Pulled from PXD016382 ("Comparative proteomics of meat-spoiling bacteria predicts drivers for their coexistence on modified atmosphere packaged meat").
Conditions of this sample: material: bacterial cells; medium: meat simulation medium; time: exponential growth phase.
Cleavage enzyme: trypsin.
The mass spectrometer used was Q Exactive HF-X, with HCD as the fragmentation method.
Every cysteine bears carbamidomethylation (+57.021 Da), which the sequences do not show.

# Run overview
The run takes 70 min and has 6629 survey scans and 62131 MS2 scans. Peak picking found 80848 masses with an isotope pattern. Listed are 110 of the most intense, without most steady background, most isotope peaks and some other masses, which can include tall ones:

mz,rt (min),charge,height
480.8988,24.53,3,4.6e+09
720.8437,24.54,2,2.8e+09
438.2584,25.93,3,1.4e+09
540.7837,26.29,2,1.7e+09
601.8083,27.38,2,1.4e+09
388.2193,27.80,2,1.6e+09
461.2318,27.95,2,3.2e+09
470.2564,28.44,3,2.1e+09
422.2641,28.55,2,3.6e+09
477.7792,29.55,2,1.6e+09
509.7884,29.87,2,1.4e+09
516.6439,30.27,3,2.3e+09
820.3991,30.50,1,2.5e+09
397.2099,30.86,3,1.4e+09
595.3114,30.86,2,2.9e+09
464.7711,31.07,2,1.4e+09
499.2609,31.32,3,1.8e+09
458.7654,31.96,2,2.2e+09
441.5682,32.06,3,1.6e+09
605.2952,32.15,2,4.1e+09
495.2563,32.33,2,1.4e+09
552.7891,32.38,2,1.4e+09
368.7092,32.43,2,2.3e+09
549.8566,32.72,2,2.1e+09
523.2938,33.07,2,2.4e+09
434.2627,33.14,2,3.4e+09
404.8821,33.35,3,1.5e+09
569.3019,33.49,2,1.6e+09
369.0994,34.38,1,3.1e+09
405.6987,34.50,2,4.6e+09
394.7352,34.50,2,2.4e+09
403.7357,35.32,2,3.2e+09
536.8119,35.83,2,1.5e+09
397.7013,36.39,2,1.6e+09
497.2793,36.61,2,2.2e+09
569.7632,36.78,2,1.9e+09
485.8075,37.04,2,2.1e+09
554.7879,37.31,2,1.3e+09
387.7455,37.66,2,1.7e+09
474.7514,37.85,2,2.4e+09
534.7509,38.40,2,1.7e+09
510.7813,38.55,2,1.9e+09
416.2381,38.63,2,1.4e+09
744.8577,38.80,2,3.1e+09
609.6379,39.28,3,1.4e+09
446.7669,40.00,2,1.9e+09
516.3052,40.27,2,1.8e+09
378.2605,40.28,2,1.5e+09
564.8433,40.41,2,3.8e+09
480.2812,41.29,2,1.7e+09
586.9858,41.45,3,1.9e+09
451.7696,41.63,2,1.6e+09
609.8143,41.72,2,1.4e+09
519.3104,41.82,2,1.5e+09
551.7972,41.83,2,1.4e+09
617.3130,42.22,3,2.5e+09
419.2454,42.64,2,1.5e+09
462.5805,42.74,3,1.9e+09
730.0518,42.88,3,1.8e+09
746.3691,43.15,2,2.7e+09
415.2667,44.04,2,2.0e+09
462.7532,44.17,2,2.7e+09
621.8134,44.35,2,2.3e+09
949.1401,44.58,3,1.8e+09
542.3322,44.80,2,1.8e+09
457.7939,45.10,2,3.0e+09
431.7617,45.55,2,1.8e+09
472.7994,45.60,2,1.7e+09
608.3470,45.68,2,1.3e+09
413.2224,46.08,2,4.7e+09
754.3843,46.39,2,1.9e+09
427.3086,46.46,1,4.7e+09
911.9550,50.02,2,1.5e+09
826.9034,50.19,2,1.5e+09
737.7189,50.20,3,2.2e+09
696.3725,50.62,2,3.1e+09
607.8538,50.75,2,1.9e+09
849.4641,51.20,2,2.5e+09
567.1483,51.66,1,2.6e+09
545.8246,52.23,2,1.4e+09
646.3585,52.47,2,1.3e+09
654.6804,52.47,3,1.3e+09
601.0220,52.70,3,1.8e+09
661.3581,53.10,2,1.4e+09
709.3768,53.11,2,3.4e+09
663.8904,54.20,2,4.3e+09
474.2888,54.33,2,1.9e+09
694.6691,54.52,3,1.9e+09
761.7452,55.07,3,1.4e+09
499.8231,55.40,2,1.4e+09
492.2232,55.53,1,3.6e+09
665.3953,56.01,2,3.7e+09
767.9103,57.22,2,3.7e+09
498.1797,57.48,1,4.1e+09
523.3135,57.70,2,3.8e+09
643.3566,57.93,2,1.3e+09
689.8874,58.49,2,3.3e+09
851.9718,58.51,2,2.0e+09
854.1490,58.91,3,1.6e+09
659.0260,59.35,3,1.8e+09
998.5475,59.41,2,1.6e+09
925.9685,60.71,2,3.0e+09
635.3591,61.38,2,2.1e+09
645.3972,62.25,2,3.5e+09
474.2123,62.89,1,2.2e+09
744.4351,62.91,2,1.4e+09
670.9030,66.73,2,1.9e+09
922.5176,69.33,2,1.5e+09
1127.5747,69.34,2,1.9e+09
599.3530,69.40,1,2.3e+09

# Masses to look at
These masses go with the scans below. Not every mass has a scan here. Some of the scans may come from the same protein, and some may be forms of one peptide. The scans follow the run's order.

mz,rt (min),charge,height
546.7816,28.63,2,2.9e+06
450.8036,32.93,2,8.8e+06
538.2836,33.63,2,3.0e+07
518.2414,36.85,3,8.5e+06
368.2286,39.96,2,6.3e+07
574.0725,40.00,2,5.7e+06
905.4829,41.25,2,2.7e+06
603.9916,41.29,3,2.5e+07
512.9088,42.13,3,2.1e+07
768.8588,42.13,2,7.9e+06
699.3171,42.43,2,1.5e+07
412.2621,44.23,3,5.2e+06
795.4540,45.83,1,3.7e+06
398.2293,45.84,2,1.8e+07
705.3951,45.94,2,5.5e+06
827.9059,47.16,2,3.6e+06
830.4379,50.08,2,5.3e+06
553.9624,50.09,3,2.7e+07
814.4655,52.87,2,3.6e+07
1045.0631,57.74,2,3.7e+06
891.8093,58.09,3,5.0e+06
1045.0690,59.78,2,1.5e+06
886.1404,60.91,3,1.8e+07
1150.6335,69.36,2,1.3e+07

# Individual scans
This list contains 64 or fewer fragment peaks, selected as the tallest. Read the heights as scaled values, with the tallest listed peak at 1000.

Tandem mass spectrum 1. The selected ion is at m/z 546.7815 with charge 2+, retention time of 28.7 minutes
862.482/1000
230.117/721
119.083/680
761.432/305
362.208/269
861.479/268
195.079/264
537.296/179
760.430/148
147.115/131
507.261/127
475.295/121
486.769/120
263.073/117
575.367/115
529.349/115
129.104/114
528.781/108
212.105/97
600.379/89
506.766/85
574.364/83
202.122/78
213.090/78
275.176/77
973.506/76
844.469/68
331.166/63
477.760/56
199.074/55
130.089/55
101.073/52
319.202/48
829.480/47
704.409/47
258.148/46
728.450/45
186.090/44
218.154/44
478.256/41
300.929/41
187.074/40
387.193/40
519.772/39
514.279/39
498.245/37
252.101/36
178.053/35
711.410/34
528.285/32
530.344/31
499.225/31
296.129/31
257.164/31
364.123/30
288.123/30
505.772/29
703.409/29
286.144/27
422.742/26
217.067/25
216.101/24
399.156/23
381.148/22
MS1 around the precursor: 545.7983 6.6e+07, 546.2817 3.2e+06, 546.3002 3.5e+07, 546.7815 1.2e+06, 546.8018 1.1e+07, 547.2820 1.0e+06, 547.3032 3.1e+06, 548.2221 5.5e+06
Call: M[Oxidation]DTQAPLTAK with an M+1 precursor (prob. 90%)
From: Ribosomal RNA small subunit methyltransferase H (rsmH, A0AAW9KAJ0)
Labelled peaks:
imm. Q 101.073
y1-H2O 129.104
y1-NH3 130.089
y1 147.115
b2-CH4SO 199.074
y2 218.154
b2 263.073
y3 319.202
b3 364.123
b5-CH4SO 499.225
prec-CH4SO++ 514.279
y6 600.379
y7-NH3 711.410

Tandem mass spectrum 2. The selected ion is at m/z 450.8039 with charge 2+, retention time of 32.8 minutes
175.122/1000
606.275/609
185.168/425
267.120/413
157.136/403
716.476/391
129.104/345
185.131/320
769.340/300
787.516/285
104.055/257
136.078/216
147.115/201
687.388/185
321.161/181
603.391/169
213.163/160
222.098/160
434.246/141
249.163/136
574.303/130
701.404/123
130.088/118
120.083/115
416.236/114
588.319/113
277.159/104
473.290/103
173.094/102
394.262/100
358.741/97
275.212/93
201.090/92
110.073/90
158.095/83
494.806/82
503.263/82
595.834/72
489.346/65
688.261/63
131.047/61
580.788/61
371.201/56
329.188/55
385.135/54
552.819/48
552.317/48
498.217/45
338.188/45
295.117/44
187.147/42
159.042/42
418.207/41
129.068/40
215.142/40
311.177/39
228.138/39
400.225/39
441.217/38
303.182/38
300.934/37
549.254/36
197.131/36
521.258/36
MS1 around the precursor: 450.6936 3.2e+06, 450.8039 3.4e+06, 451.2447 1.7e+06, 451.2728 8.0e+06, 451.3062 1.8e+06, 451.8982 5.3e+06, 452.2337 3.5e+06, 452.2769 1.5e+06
Call: LALNTIKK (prob. 99%)
From: Nucleoid occlusion protein (noc, A0AAW9K825)
Labelled peaks:
y1-H2O 129.104
y1-NH3 130.088
y1 147.115
a2 157.136
b2 185.131
y2 275.212
internal-LNT-H2O 311.177
internal-LNT 329.188
y6++ 358.741
y7++ 394.262
internal-ALNT 400.225
y4 489.346
y5 603.391
y6 716.476
y7 787.516

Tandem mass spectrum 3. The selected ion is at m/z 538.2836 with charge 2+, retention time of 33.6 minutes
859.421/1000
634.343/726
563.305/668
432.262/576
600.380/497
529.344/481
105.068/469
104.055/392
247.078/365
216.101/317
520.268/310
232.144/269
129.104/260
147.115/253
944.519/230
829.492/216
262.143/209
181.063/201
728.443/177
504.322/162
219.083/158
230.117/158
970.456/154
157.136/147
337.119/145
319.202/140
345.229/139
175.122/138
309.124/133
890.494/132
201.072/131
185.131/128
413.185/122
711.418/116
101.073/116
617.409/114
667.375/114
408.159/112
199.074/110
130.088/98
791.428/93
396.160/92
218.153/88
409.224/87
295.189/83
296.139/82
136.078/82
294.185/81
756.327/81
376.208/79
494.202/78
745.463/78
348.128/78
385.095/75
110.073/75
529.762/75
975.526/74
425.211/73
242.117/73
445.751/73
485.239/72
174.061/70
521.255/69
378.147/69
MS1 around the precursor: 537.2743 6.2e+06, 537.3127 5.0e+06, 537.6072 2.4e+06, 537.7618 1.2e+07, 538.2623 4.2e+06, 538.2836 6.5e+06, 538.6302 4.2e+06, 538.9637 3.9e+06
Call: MDTQAPLTAK (prob. 99%)
From: Ribosomal RNA small subunit methyltransferase H (rsmH, A0AAW9KAJ0)
Labelled peaks:
imm. Q 101.073
imm. M 104.055
y1-H2O 129.104
y1-NH3 130.088
y1 147.115
y2 218.153
a2 219.083
b2 247.078
y3 319.202
b3 348.128
y5 529.344
y6 600.380
y7-NH3 711.418
y7 728.443
y8 829.492
y9 944.519

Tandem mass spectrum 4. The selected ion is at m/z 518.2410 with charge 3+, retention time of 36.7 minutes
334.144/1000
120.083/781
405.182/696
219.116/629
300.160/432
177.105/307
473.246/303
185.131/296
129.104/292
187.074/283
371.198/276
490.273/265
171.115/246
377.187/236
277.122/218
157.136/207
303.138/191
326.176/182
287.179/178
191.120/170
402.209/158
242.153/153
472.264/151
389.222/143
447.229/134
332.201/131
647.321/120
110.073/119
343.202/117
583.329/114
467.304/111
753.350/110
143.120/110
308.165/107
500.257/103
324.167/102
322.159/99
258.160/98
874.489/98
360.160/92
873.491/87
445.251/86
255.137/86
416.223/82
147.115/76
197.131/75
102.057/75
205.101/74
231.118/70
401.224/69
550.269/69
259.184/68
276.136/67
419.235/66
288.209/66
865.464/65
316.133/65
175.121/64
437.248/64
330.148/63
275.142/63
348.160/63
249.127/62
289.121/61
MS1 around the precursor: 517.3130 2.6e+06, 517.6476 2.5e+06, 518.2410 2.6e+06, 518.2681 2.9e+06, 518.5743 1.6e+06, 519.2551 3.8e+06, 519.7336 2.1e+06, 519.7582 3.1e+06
Call: GFSYHQDAPLDM[Oxidation]R (prob. 90%)
From: Ribosomal RNA small subunit methyltransferase H (rsmH, A0AAW9KAJ0)
Labelled peaks:
imm. H 110.073
imm. F 120.083
y1 175.121
a2 177.105
b2 205.101
y2-CH4SO 258.160
y2 322.159
y5++ 324.167
y4 550.269
y5-CH4SO 583.329
y5 647.321

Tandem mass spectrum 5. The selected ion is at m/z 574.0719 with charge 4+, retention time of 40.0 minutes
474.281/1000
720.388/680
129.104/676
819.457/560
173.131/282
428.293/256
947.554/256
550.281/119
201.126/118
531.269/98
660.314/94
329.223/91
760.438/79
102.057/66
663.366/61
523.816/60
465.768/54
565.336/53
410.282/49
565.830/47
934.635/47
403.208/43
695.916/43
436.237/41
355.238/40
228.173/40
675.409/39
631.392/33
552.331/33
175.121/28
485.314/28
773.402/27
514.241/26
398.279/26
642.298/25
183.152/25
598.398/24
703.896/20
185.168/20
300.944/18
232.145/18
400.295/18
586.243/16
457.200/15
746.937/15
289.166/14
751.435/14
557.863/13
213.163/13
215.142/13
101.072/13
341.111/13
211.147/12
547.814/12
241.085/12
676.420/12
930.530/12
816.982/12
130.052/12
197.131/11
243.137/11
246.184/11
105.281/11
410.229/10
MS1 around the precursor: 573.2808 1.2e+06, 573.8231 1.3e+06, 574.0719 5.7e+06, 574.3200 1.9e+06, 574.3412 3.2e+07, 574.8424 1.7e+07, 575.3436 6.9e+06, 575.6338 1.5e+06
Call: LVNRKPIIPTEEELEQNNR with an M+1 precursor (prob. 90%)
From: Ribosomal RNA small subunit methyltransferase H (rsmH, A0AAW9KAJ0)
Labelled peaks:
imm. Q 101.072
imm. E 102.057
y1 175.121
a2 185.168
b2 213.163
y2 289.166
y3 403.208
y4-NH3 514.241
y4 531.269
b10-H2O++ 557.863
b11++ 631.392
y5-H2O 642.298
y5 660.314
b12++ 695.916
b13-H2O++ 751.435
b13++ 760.438
y6 773.402
b14++ 816.982
b8 934.635

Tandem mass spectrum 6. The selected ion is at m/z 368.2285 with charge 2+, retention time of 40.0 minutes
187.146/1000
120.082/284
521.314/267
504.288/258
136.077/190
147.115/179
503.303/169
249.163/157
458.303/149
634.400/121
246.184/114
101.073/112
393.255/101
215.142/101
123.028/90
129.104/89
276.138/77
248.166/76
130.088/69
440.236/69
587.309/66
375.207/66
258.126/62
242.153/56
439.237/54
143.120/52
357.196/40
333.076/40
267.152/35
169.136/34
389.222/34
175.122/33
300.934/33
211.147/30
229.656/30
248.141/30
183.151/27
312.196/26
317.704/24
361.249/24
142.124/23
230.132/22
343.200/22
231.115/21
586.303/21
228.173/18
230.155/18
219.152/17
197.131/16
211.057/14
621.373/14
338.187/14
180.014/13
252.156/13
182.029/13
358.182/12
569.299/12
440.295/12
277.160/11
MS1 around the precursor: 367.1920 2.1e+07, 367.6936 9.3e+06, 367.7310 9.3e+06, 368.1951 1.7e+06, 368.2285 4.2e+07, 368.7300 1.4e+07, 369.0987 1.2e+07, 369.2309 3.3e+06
Call: AIASFVK (prob. 55%); or VVSGFVK (prob. 30%)
Different peptides fit this precursor.
From: Uncharacterized protein (CNY62_07310, A0A1D2LG39, Brochothrix thermosphacta), if the peptide is right
Labelled peaks, assuming the first:
imm. F 120.082
y1-NH3 130.088
y1 147.115
a3 228.173
y2 246.184
b4 343.200
y3 393.255

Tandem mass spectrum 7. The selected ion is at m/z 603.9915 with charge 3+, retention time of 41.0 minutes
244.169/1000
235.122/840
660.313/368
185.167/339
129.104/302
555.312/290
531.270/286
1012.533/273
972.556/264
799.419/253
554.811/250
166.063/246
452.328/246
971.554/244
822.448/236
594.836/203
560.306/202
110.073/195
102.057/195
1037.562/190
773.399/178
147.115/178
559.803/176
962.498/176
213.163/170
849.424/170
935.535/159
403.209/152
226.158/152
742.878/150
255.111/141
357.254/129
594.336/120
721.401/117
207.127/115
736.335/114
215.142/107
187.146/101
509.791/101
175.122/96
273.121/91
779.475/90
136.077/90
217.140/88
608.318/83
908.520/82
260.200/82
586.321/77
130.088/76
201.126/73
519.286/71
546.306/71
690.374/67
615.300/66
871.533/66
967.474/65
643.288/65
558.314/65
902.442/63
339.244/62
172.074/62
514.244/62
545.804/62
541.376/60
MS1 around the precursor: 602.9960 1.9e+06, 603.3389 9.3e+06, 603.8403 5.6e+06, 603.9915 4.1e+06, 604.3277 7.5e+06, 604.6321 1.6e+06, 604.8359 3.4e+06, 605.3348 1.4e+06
Call: KPIIPTEEELEQNNR (prob. 99%)
From: Ribosomal RNA small subunit methyltransferase H (rsmH, A0AAW9KAJ0)
Labelled peaks:
imm. E 102.057
y1 175.122
b2 226.158
b3 339.244
y3 403.209
b4 452.328
y4-NH3 514.244
b9++ 519.286
y4 531.270
y5-NH3 643.288
y5 660.313
y6 773.399
b7 779.475
y7 902.442
b8 908.520
b9 1037.562

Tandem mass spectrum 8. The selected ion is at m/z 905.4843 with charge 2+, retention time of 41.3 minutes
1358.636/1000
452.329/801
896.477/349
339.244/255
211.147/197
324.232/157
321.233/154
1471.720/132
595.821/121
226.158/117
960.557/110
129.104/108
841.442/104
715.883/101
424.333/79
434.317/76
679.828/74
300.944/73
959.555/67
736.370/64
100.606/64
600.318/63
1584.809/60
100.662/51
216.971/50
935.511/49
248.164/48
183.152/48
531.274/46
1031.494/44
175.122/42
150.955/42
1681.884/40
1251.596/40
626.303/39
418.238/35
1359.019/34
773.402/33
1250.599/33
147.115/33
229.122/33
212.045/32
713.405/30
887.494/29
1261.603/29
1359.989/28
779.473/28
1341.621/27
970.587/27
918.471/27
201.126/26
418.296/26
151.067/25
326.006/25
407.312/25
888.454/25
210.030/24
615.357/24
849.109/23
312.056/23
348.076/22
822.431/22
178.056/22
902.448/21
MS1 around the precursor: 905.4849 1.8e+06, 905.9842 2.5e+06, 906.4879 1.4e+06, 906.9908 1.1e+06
The same neutral mass as scan 7, at another charge and at about the same time. Shared peaks include scan 7's b2, b3, b4, b7, y1, y4, y6 and y7.
Call: KPIIPTEEELEQNNR (prob. 99%)
From: Ribosomal RNA small subunit methyltransferase H (rsmH, A0AAW9KAJ0)
Labelled peaks:
y1 175.122
internal-PI-CO 183.152
internal-PI 211.147
b2 226.158
b3-H2O 321.233
internal-PII 324.232
b3 339.244
a4 424.333
b4-H2O 434.317
b4 452.329
y4 531.274
y11++ 679.828
y12++ 736.370
y6 773.402
b7 779.473
y14++ 841.442
prec-H2O++ 896.477
y7 902.448
y8 1031.494
y11-NH3 1341.621
y11 1358.636
y12 1471.720
y13 1584.809

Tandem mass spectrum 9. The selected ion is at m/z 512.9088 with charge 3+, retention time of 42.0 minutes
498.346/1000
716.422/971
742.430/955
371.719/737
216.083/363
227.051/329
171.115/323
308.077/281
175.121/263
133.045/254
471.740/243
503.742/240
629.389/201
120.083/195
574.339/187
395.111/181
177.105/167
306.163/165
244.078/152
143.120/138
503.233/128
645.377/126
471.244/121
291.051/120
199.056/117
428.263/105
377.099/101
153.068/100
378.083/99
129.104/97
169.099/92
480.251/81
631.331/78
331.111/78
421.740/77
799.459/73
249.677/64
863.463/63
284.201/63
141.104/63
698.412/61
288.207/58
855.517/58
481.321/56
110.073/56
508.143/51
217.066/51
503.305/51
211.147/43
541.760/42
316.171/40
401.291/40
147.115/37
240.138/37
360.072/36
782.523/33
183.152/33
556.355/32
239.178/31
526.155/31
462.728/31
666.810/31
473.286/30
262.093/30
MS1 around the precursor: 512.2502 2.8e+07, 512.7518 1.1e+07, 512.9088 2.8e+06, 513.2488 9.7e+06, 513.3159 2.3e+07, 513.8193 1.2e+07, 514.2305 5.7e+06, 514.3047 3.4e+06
Compared with scan 4, the neutral mass is about 16.00 Da lighter. Shared peaks include scan 4's y1. Shifted by that mass, divided by the ion's charge: that scan's y2 to 306.163, y5 to 631.331, y5++ to 316.171.
Call: GFSYHQDAPLDMR (prob. 90%)
From: Ribosomal RNA small subunit methyltransferase H (rsmH, A0AAW9KAJ0)
Labelled peaks:
imm. H 110.073
imm. F 120.083
y1 175.121
a2 177.105
y2 306.163
y5++ 316.171
y9++ 541.760
y5 631.331
y11++ 666.810
Apparently also in the isolation window: CM[Oxidation]SMPLIR (2+), giving y2 288.207, b2 308.077, b3 395.111, y3 401.291, y4 498.346, b4 526.155, y5 629.389, y6 716.422, y7 863.463

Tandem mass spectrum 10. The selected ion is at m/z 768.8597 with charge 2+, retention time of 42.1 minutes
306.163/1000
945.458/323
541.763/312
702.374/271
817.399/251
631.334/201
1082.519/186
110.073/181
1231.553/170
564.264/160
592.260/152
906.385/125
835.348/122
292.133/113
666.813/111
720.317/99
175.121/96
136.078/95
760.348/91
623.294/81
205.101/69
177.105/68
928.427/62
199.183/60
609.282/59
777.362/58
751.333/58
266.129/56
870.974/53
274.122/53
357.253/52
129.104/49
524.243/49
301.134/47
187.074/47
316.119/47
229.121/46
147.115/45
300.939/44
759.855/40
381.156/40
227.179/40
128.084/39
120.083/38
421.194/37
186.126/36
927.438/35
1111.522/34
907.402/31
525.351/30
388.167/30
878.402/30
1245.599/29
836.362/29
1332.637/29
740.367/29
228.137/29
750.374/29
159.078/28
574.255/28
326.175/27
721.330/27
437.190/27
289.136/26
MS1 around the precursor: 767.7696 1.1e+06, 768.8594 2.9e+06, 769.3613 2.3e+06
The same neutral mass as scan 9, in a different charge state and at about the same time. The peaks in common include scan 9's y1, y2, y5, y9++ and y11++.
Call: GFSYHQDAPLDMR (prob. 99%)
From: Ribosomal RNA small subunit methyltransferase H (rsmH, A0AAW9KAJ0)
Labelled peaks:
imm. H 110.073
imm. F 120.083
imm. Y 136.078
internal-DA-CO 159.078
y1 175.121
a2 177.105
internal-DA 187.074
b2 205.101
internal-LD 229.121
internal-HQ 266.129
b3-H2O 274.122
y2-NH3 289.136
b3 292.133
internal-YH 301.134
y2 306.163
internal-PLD 326.175
internal-HQD 381.156
internal-SYH 388.167
y3 421.194
b4-H2O 437.190
y9++ 541.763
a5 564.264
b5 592.260
y10++ 623.294
y5 631.334
y11++ 666.813
y6 702.374
b6 720.317
prec-H2O++ 759.855
prec-NH3++ 760.348
y7 817.399
b7 835.348
b8 906.385
y8-NH3 928.427
y8 945.458
y9 1082.519
b11 1231.553

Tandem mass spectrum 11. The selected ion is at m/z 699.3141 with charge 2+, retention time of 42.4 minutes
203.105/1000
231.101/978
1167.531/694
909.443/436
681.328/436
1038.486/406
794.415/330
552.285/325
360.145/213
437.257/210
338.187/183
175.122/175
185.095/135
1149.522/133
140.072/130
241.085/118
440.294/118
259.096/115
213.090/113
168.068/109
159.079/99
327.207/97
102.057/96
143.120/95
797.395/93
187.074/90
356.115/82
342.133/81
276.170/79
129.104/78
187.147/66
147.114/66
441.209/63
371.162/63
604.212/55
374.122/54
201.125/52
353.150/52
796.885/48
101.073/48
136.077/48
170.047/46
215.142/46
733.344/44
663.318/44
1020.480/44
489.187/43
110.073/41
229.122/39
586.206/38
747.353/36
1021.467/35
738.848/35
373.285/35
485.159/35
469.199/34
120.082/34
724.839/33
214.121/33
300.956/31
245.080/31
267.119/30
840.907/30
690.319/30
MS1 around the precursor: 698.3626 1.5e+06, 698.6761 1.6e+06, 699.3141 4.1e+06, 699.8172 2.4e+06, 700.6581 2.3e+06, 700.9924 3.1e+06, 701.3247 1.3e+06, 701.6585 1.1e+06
Call: TEEEDLEDVYR (prob. 99%)
From: Nucleoid occlusion protein (noc, A0AAW9K825)
Labelled peaks:
imm. E 102.057
imm. Y 136.077
y1 175.122
internal-DL-CO 201.125
a2 203.105
b2-H2O 213.090
internal-DL 229.122
b2 231.101
internal-EE-H2O 241.085
internal-ED 245.080
internal-EE 259.096
y2 338.187
b3-H2O 342.133
internal-EED-H2O 356.115
b3 360.145
internal-EED 374.122
y3 437.257
b4 489.187
y4 552.285
b5-H2O 586.206
b5 604.212
y5-H2O 663.318
y5 681.328
y6 794.415
y7 909.443
y8-H2O 1020.480
y8-NH3 1021.467
y8 1038.486
y9-H2O 1149.522
y9 1167.531

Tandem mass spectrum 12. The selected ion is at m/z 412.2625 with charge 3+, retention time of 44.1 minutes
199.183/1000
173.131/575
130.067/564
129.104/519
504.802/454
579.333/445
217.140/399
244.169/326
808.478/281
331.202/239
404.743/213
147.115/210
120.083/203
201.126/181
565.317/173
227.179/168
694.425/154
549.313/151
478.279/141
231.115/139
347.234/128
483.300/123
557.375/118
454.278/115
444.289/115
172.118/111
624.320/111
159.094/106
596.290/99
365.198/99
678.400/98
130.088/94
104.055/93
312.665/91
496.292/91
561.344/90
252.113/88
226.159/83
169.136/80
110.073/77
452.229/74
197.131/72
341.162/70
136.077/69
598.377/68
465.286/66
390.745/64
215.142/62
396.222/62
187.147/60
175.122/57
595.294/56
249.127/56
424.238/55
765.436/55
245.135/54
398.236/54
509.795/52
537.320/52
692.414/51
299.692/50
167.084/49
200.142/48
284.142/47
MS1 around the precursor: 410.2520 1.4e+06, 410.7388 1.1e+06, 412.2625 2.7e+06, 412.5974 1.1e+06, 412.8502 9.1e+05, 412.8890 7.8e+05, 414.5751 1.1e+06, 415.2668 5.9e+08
Call: LITVNHLISPK (prob. 99%)
From: DapH/DapD/GlmU-related protein (RAK27_00585, A0AAW9JL79)
Labelled peaks:
imm. H 110.073
y1-H2O 129.104
y1-NH3 130.088
y1 147.115
a2 199.183
y2-H2O 226.159
b2 227.179
y2 244.169
y3 331.202
internal-NHL 365.198
y7++ 404.743
y4 444.289
internal-TVNH 452.229
y8++ 454.278
y9-NH3++ 496.292
y9++ 504.802
y5 557.375
y10++ 561.344
b6 678.400
y7 808.478

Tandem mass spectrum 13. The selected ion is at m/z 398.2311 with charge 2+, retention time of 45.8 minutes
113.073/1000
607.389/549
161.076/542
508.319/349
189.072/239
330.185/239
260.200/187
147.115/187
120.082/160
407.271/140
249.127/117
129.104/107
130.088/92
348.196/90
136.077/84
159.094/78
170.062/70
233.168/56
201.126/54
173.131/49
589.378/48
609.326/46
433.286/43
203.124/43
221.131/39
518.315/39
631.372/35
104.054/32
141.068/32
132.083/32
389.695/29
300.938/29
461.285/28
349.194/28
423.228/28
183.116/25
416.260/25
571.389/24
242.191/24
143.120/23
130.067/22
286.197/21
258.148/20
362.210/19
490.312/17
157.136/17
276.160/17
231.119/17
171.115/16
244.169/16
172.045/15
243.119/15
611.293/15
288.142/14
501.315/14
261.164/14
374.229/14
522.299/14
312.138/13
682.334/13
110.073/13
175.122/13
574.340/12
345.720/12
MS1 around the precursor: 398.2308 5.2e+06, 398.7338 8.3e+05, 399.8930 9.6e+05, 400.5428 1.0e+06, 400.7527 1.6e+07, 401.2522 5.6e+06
Call: GMVTFIK (prob. 99%)
From: Ribosomal RNA small subunit methyltransferase H (rsmH, A0AAW9KAJ0)
Labelled peaks:
imm. M 104.054
imm. F 120.082
y1-H2O 129.104
y1-NH3 130.088
y1 147.115
a2 161.076
internal-VT-CO 173.131
internal-VT-H2O 183.116
b2 189.072
internal-VT 201.126
internal-MV-CO 203.124
internal-TF-CO 221.131
internal-MV 231.119
internal-FI-CO 233.168
y2-H2O 242.191
internal-TF 249.127
y2 260.200
internal-FI 261.164
b3 288.142
internal-VTF-H2O 330.185
internal-VTF 348.196
internal-TFI 362.210
y3 407.271
internal-VTFI 461.285
y4-H2O 490.312
y4 508.319
y5-H2O 589.378
y5 607.389

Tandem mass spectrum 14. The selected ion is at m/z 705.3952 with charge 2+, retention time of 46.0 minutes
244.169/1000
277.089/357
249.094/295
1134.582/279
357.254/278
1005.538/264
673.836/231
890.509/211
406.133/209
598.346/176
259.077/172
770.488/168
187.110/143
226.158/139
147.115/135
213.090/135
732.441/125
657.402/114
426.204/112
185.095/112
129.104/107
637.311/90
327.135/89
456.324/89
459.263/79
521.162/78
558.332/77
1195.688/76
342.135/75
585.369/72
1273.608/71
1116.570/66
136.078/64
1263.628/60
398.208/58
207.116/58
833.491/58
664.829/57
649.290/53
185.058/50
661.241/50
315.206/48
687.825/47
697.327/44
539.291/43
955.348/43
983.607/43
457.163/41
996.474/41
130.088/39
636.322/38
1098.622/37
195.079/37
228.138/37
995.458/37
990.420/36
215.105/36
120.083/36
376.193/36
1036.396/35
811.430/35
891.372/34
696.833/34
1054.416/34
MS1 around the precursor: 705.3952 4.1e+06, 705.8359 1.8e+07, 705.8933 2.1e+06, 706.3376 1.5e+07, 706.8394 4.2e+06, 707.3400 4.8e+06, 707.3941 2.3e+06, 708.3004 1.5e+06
Call: DVPDNVIVVGSPAK (prob. 95%)
From: DapH/DapD/GlmU-related protein (RAK27_00585, A0AAW9JL79)
Labelled peaks:
y1-H2O 129.104
y1-NH3 130.088
y1 147.115
a2 187.110
b2 215.105
y3 315.206
y5 459.263
y6 558.332
y12++ 598.346
y7 657.402
y8 770.488
y10 983.607
y11 1098.622
y12 1195.688
Apparently also in the isolation window: M[Oxidation]EEDGTFEVLPK (2+), giving y2 244.169, b2 277.089, y3 357.254, b3 406.133, y4 456.324, b4 521.162, y5 585.369, y6 732.441, y7 833.491, y8 890.509, b8 955.348, y9 1005.538, b9 1054.416, y10 1134.582, y11 1263.628

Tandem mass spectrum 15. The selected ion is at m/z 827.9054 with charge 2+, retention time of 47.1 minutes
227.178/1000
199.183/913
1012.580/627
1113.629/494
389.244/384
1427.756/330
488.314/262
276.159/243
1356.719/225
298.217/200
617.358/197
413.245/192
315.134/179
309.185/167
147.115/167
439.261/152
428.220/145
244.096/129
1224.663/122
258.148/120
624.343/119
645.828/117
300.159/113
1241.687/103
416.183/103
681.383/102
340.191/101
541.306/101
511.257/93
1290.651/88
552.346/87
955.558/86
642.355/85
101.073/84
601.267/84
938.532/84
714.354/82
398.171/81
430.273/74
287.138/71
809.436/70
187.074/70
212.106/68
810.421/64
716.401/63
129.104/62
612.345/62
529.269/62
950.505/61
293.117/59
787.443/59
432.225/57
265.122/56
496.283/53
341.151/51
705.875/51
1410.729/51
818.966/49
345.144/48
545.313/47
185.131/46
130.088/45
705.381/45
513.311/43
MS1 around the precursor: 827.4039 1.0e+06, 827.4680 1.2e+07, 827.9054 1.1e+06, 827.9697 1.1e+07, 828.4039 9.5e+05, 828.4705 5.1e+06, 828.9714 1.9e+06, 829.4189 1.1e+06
Call: EYAPNEYEIIAGER with an M+1 precursor (prob. 80%)
From: Nucleoid occlusion protein (noc, A0AAW9K825), if the peptide is right
Labelled peaks:
a2 265.122
y2-NH3 287.138
b2 293.117
y4 432.225
y5 545.313
y11++ 645.828
y7 787.443
y8 950.505
y11 1290.651

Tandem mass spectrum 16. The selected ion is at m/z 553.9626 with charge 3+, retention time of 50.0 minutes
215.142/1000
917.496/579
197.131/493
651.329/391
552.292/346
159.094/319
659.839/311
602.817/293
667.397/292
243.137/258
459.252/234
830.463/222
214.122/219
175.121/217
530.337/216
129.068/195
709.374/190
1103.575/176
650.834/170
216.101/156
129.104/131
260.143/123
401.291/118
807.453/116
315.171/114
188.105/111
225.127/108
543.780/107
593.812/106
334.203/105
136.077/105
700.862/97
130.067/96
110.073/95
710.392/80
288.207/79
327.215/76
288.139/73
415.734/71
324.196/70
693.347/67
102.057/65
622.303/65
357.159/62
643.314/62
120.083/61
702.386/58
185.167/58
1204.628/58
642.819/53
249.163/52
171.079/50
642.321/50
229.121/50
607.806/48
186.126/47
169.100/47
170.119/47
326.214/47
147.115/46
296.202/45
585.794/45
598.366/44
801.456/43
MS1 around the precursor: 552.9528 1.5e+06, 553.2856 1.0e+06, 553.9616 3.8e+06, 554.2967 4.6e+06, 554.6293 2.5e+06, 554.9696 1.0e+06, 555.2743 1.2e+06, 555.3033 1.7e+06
Call: EIVNTWSYHELIR (prob. 99%)
From: Ribosomal RNA small subunit methyltransferase H (rsmH, A0AAW9KAJ0)
Labelled peaks:
a1 102.057
imm. H 110.073
imm. Y 136.077
imm. W 159.094
y1 175.121
internal-VN-CO 186.126
internal-NT-CO 188.105
internal-VN 214.122
a2 215.142
internal-NT 216.101
b2-H2O 225.127
b2 243.137
internal-TW-CO 260.143
internal-TW 288.139
y2 288.207
internal-VNT 315.171
b3-H2O 324.196
y5++ 334.203
y3 401.291
y6++ 415.734
y7++ 459.252
y4 530.337
y8-NH3++ 543.780
y8++ 552.292
y9-H2O++ 593.812
y9++ 602.817
y10-H2O++ 650.834
y10-NH3++ 651.329
y10++ 659.839
y5 667.397
y11-NH3++ 700.862
y11++ 709.374
y6 830.463
y7 917.496
y8 1103.575
y9 1204.628

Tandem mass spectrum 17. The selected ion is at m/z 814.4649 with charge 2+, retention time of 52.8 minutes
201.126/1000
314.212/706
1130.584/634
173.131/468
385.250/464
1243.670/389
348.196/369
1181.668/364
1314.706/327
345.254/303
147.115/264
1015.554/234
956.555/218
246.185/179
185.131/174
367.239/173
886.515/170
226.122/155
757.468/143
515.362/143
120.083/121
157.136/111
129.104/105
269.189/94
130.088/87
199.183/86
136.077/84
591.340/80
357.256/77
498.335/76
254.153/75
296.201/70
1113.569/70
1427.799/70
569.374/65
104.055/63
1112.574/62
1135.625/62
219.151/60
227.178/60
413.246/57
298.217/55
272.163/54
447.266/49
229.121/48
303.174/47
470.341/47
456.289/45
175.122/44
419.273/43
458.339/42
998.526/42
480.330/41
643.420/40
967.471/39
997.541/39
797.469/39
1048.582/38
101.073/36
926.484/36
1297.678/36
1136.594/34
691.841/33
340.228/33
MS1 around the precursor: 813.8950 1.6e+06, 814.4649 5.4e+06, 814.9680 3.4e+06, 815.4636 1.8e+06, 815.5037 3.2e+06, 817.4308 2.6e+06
Call: SLLALDEENQGIVVK (prob. 90%)
From: Nucleoid occlusion protein (noc, A0AAW9K825)
Labelled peaks:
imm. Q 101.073
y1-H2O 129.104
y1-NH3 130.088
y1 147.115
internal-LA-CO 157.136
a2 173.131
internal-LA 185.131
internal-LL-CO 199.183
b2 201.126
internal-LL 227.178
internal-LD 229.121
y2 246.185
b3-H2O 296.201
internal-LLA 298.217
b3 314.212
y3 345.254
a4 357.256
b4-H2O 367.239
b4 385.250
internal-LALD 413.246
y4 458.339
a5 470.341
b5 498.335
y5 515.362
y6 643.420
y7 757.468
y8 886.515
y9-H2O 997.541
y9-NH3 998.526
y9 1015.554
y10-H2O 1112.574
y10-H2O 13C 1113.569
y10 1130.584
y11 1243.670
y12-NH3 1297.678
y12 1314.706
y13 1427.799

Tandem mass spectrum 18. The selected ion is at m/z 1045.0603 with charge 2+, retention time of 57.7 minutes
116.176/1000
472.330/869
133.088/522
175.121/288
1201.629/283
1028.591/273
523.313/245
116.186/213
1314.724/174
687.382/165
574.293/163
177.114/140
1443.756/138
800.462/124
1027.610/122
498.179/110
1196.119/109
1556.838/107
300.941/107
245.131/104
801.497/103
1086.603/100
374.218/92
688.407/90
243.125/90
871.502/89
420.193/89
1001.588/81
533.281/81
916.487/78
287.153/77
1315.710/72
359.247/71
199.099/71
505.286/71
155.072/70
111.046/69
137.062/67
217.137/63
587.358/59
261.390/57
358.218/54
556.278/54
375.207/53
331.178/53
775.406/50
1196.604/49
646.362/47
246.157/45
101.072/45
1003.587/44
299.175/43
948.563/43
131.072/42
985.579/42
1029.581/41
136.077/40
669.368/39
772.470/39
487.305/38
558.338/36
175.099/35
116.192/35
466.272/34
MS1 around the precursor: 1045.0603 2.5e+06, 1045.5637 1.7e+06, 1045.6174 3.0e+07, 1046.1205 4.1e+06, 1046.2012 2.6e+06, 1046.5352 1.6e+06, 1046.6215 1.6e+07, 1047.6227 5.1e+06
Call: AYQGLLELN[Deamidated]GITQEALAQR (prob. 99%)
From: Nucleoid occlusion protein (noc, A0AAW9K825)
Labelled peaks:
imm. Q 101.072
imm. Y 136.077
y1 175.121
internal-QGL 299.175
y3 374.218
b4 420.193
y4 487.305
a5 505.286
b5 533.281
y5 558.338
b6 646.362
y6-H2O 669.368
y6 687.382
b7 775.406
y8 916.487
y9 1029.581
y10 1086.603
y11 1201.629
y12 1314.724
y13 1443.756
y14 1556.838

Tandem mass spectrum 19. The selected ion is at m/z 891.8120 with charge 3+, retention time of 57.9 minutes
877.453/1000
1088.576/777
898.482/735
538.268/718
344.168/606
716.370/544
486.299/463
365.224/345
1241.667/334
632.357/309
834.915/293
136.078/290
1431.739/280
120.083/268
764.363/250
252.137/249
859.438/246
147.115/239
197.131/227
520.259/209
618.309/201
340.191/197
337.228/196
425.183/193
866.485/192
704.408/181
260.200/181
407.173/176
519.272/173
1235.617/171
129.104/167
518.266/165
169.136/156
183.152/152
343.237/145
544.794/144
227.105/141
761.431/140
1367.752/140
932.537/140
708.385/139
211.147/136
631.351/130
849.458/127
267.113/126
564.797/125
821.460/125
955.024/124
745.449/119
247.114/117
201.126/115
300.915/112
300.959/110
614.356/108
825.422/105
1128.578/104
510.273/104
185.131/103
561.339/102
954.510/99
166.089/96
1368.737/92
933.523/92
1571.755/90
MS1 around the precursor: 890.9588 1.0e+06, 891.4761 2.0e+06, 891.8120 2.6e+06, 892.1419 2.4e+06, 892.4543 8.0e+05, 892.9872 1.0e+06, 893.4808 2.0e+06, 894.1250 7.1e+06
Call: EHSALPELPPGLPVM[Oxidation]PTEFQPELK with an M+1 precursor (prob. 99%)
From: Ribosomal RNA small subunit methyltransferase H (rsmH, A0AAW9KAJ0)
Labelled peaks:
imm. F 120.083
y1-H2O 129.104
y1 147.115
internal-PV-CO 169.136
internal-LP-CO 183.152
internal-AL 185.131
internal-PV 197.131
internal-LP 211.147
internal-PE 227.105
internal-VM[Oxidation] 247.114
internal-PPG 252.137
y2 260.200
b2 267.113
internal-LPE 340.191
internal-PVM[Oxidation] 344.168
internal-LPPG 365.224
b4-H2O 407.173
b4 425.183
y4 486.299
a5 510.273
b5-H2O 520.259
b5 538.268
y9++ 544.794
b11++ 564.797
y5 614.356
y10++ 618.309
y12++ 716.370
y6 761.431
b7 764.363
a8 849.458
b8-H2O 859.438
y16-CH4SO++ 866.485
b8 877.453
y16++ 898.482
y17++ 955.024
y9 1088.576
b11 1128.578
y10 1235.617
b12 1241.667
y12 1431.739

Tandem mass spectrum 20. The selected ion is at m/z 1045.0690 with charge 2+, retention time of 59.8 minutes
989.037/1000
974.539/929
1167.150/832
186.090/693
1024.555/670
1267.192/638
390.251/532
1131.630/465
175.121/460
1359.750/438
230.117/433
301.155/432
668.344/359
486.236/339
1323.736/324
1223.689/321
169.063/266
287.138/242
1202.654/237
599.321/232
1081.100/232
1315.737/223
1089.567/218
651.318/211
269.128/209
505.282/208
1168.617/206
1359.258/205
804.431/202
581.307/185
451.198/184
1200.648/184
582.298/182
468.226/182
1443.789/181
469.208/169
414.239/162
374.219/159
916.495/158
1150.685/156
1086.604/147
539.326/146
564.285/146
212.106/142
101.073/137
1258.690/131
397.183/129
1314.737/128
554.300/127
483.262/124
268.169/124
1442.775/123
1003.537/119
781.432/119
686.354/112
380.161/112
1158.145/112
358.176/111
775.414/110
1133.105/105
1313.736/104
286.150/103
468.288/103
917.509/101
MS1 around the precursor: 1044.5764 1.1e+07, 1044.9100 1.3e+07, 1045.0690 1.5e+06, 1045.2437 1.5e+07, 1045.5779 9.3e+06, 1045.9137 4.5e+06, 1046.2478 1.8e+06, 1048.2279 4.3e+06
Call: AYQGLLELNGITQEALAQR with an M+1 precursor (prob. 85%)
From: Nucleoid occlusion protein (noc, A0AAW9K825)
Labelled peaks:
imm. Q 101.073
y1 175.121
y3 374.219
b7 775.414
y8 916.495
y10 1086.604
y11 1200.648
y12 1313.736
y12 13C 1314.737
y13 1442.775
y13 13C 1443.789

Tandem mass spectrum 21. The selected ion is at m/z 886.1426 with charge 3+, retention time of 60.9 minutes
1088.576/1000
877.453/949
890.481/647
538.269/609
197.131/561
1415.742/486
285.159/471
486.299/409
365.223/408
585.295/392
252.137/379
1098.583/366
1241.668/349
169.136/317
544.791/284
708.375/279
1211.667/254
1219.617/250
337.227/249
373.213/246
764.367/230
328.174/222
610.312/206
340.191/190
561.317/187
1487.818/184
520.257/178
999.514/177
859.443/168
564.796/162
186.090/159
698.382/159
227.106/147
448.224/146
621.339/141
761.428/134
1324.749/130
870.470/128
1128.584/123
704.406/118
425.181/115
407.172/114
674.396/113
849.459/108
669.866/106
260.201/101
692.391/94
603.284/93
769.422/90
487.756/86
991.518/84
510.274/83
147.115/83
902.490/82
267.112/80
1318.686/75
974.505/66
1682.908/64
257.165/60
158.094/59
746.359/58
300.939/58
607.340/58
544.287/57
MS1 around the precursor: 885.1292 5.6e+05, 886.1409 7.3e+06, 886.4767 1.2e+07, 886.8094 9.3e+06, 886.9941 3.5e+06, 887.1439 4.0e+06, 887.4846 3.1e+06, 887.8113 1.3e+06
Call: EHSALPELPPGLPVMPTEFQPELK (prob. 99%)
From: Ribosomal RNA small subunit methyltransferase H (rsmH, A0AAW9KAJ0)
Labelled peaks:
y1 147.115
internal-PV-CO 169.136
internal-PV 197.131
internal-PE 227.106
internal-PPG 252.137
y2 260.201
b2 267.112
internal-PVM 328.174
internal-LPE 340.191
internal-LPPG 365.223
b4-H2O 407.172
b4 425.181
y4 486.299
b9++ 487.756
a5 510.274
b5-H2O 520.257
b5 538.269
y9++ 544.791
b11++ 564.796
internal-PTEFQ 603.284
y10++ 610.312
b12++ 621.339
b13++ 669.866
y12++ 708.375
b7-H2O 746.359
y6 761.428
b7 764.367
a8 849.459
b8-H2O 859.443
b8 877.453
y16++ 890.481
b9 974.505
y8 991.518
y9 1088.576
b11 1128.584
y10 1219.617
b12 1241.668
y11 1318.686
y12 1415.742
y15 1682.908

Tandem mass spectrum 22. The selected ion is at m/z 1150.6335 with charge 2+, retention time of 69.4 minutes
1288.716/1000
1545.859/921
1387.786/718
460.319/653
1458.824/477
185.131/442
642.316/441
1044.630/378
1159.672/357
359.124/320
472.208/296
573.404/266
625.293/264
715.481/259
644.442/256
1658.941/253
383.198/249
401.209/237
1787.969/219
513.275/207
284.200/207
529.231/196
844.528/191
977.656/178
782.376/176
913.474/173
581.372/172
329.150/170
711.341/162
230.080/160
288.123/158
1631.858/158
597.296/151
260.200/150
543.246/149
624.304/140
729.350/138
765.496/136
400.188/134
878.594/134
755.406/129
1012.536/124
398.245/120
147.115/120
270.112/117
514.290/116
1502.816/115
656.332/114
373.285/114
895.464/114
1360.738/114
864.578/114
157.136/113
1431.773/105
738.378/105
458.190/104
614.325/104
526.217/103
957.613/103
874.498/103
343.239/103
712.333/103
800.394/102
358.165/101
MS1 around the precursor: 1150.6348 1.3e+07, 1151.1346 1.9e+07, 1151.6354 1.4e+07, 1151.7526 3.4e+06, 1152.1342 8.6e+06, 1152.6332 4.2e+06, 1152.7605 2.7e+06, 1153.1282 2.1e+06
Call: IAVNDELSAVEDSLEAAISLIK (prob. 99%)
From: Ribosomal RNA small subunit methyltransferase H (rsmH, A0AAW9KAJ0)
Labelled peaks:
y1 147.115
a2 157.136
b2 185.131
internal-ND 230.080
y2 260.200
b3 284.200
internal-VND 329.150
internal-DEL 358.165
internal-NDE 359.124
y3 373.285
b4 398.245
internal-AVND 400.188
internal-ELSA 401.209
internal-VNDE 458.190
y4 460.319
internal-NDEL 472.208
b5 513.275
y5 573.404
a6 614.325
b6-H2O 624.304
b6-NH3 625.293
b6 642.316
y6 644.442
y7 715.481
b7-NH3 738.378
b7 755.406
y8 844.528
b9-H2O 895.464
b9 913.474
y9 957.613
b10 1012.536
y11 1159.672
y12 1288.716
y13 1387.786
y14 1458.824
y15 1545.859
y16 1658.941

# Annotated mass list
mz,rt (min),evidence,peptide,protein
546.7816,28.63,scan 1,M[Oxidation]DTQAPLTAK with an M+1 precursor,rsmH
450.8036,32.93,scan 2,LALNTIKK,noc
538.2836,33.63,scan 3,MDTQAPLTAK,rsmH
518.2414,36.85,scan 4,GFSYHQDAPLDM[Oxidation]R,rsmH
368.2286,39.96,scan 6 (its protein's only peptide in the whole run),AIASFVK (uncertain),"Uncharacterized protein (A0A1D2LG39), if the peptide is right (rests on one peptide)"
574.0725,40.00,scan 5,LVNRKPIIPTEEELEQNNR with an M+1 precursor,rsmH
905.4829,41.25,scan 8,KPIIPTEEELEQNNR,rsmH
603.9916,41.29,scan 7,KPIIPTEEELEQNNR,rsmH
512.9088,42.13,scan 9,GFSYHQDAPLDMR,rsmH
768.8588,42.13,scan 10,GFSYHQDAPLDMR,rsmH
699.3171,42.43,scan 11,TEEEDLEDVYR,noc
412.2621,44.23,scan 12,LITVNHLISPK,DapH/DapD/GlmU-related protein (A0AAW9JL79)
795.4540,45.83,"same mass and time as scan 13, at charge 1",GMVTFIK,rsmH
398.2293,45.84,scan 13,GMVTFIK,rsmH
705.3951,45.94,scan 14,DVPDNVIVVGSPAK,DapH/DapD/GlmU-related protein (A0AAW9JL79)
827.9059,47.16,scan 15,EYAPNEYEIIAGER with an M+1 precursor (uncertain),"noc, if the peptide is right"
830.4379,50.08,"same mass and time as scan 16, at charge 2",EIVNTWSYHELIR,rsmH
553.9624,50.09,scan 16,EIVNTWSYHELIR,rsmH
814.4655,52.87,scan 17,SLLALDEENQGIVVK,noc
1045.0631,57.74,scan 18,AYQGLLELN[Deamidated]GITQEALAQR,noc
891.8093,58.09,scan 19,EHSALPELPPGLPVM[Oxidation]PTEFQPELK with an M+1 precursor,rsmH
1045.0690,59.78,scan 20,AYQGLLELNGITQEALAQR with an M+1 precursor,noc
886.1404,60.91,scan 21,EHSALPELPPGLPVMPTEFQPELK,rsmH
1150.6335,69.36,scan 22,IAVNDELSAVEDSLEAAISLIK,rsmH

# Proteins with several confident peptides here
- Scans 1, 3, 4, 5, 7, 8, 9, 10, 13, 16, 19, 21 and 22: 8 peptides of Ribosomal RNA small subunit methyltransferase H (rsmH, A0AAW9KAJ0). These scans cover residues 74-80, 118-153, 215-236 and 260-302 of its 317 residues.
- Scans 2, 11, 17, 18 and 20: 4 peptides of Nucleoid occlusion protein (noc, A0AAW9K825). These scans cover residues 145-163, 200-214, 258-265 and 279-289 of its 302 residues. Scan 15 may belong here too.
- Scans 12 and 14: 2 peptides of DapH/DapD/GlmU-related protein (RAK27_00585, A0AAW9JL79). These scans cover residues 113-123 and 168-181 of its 192 residues.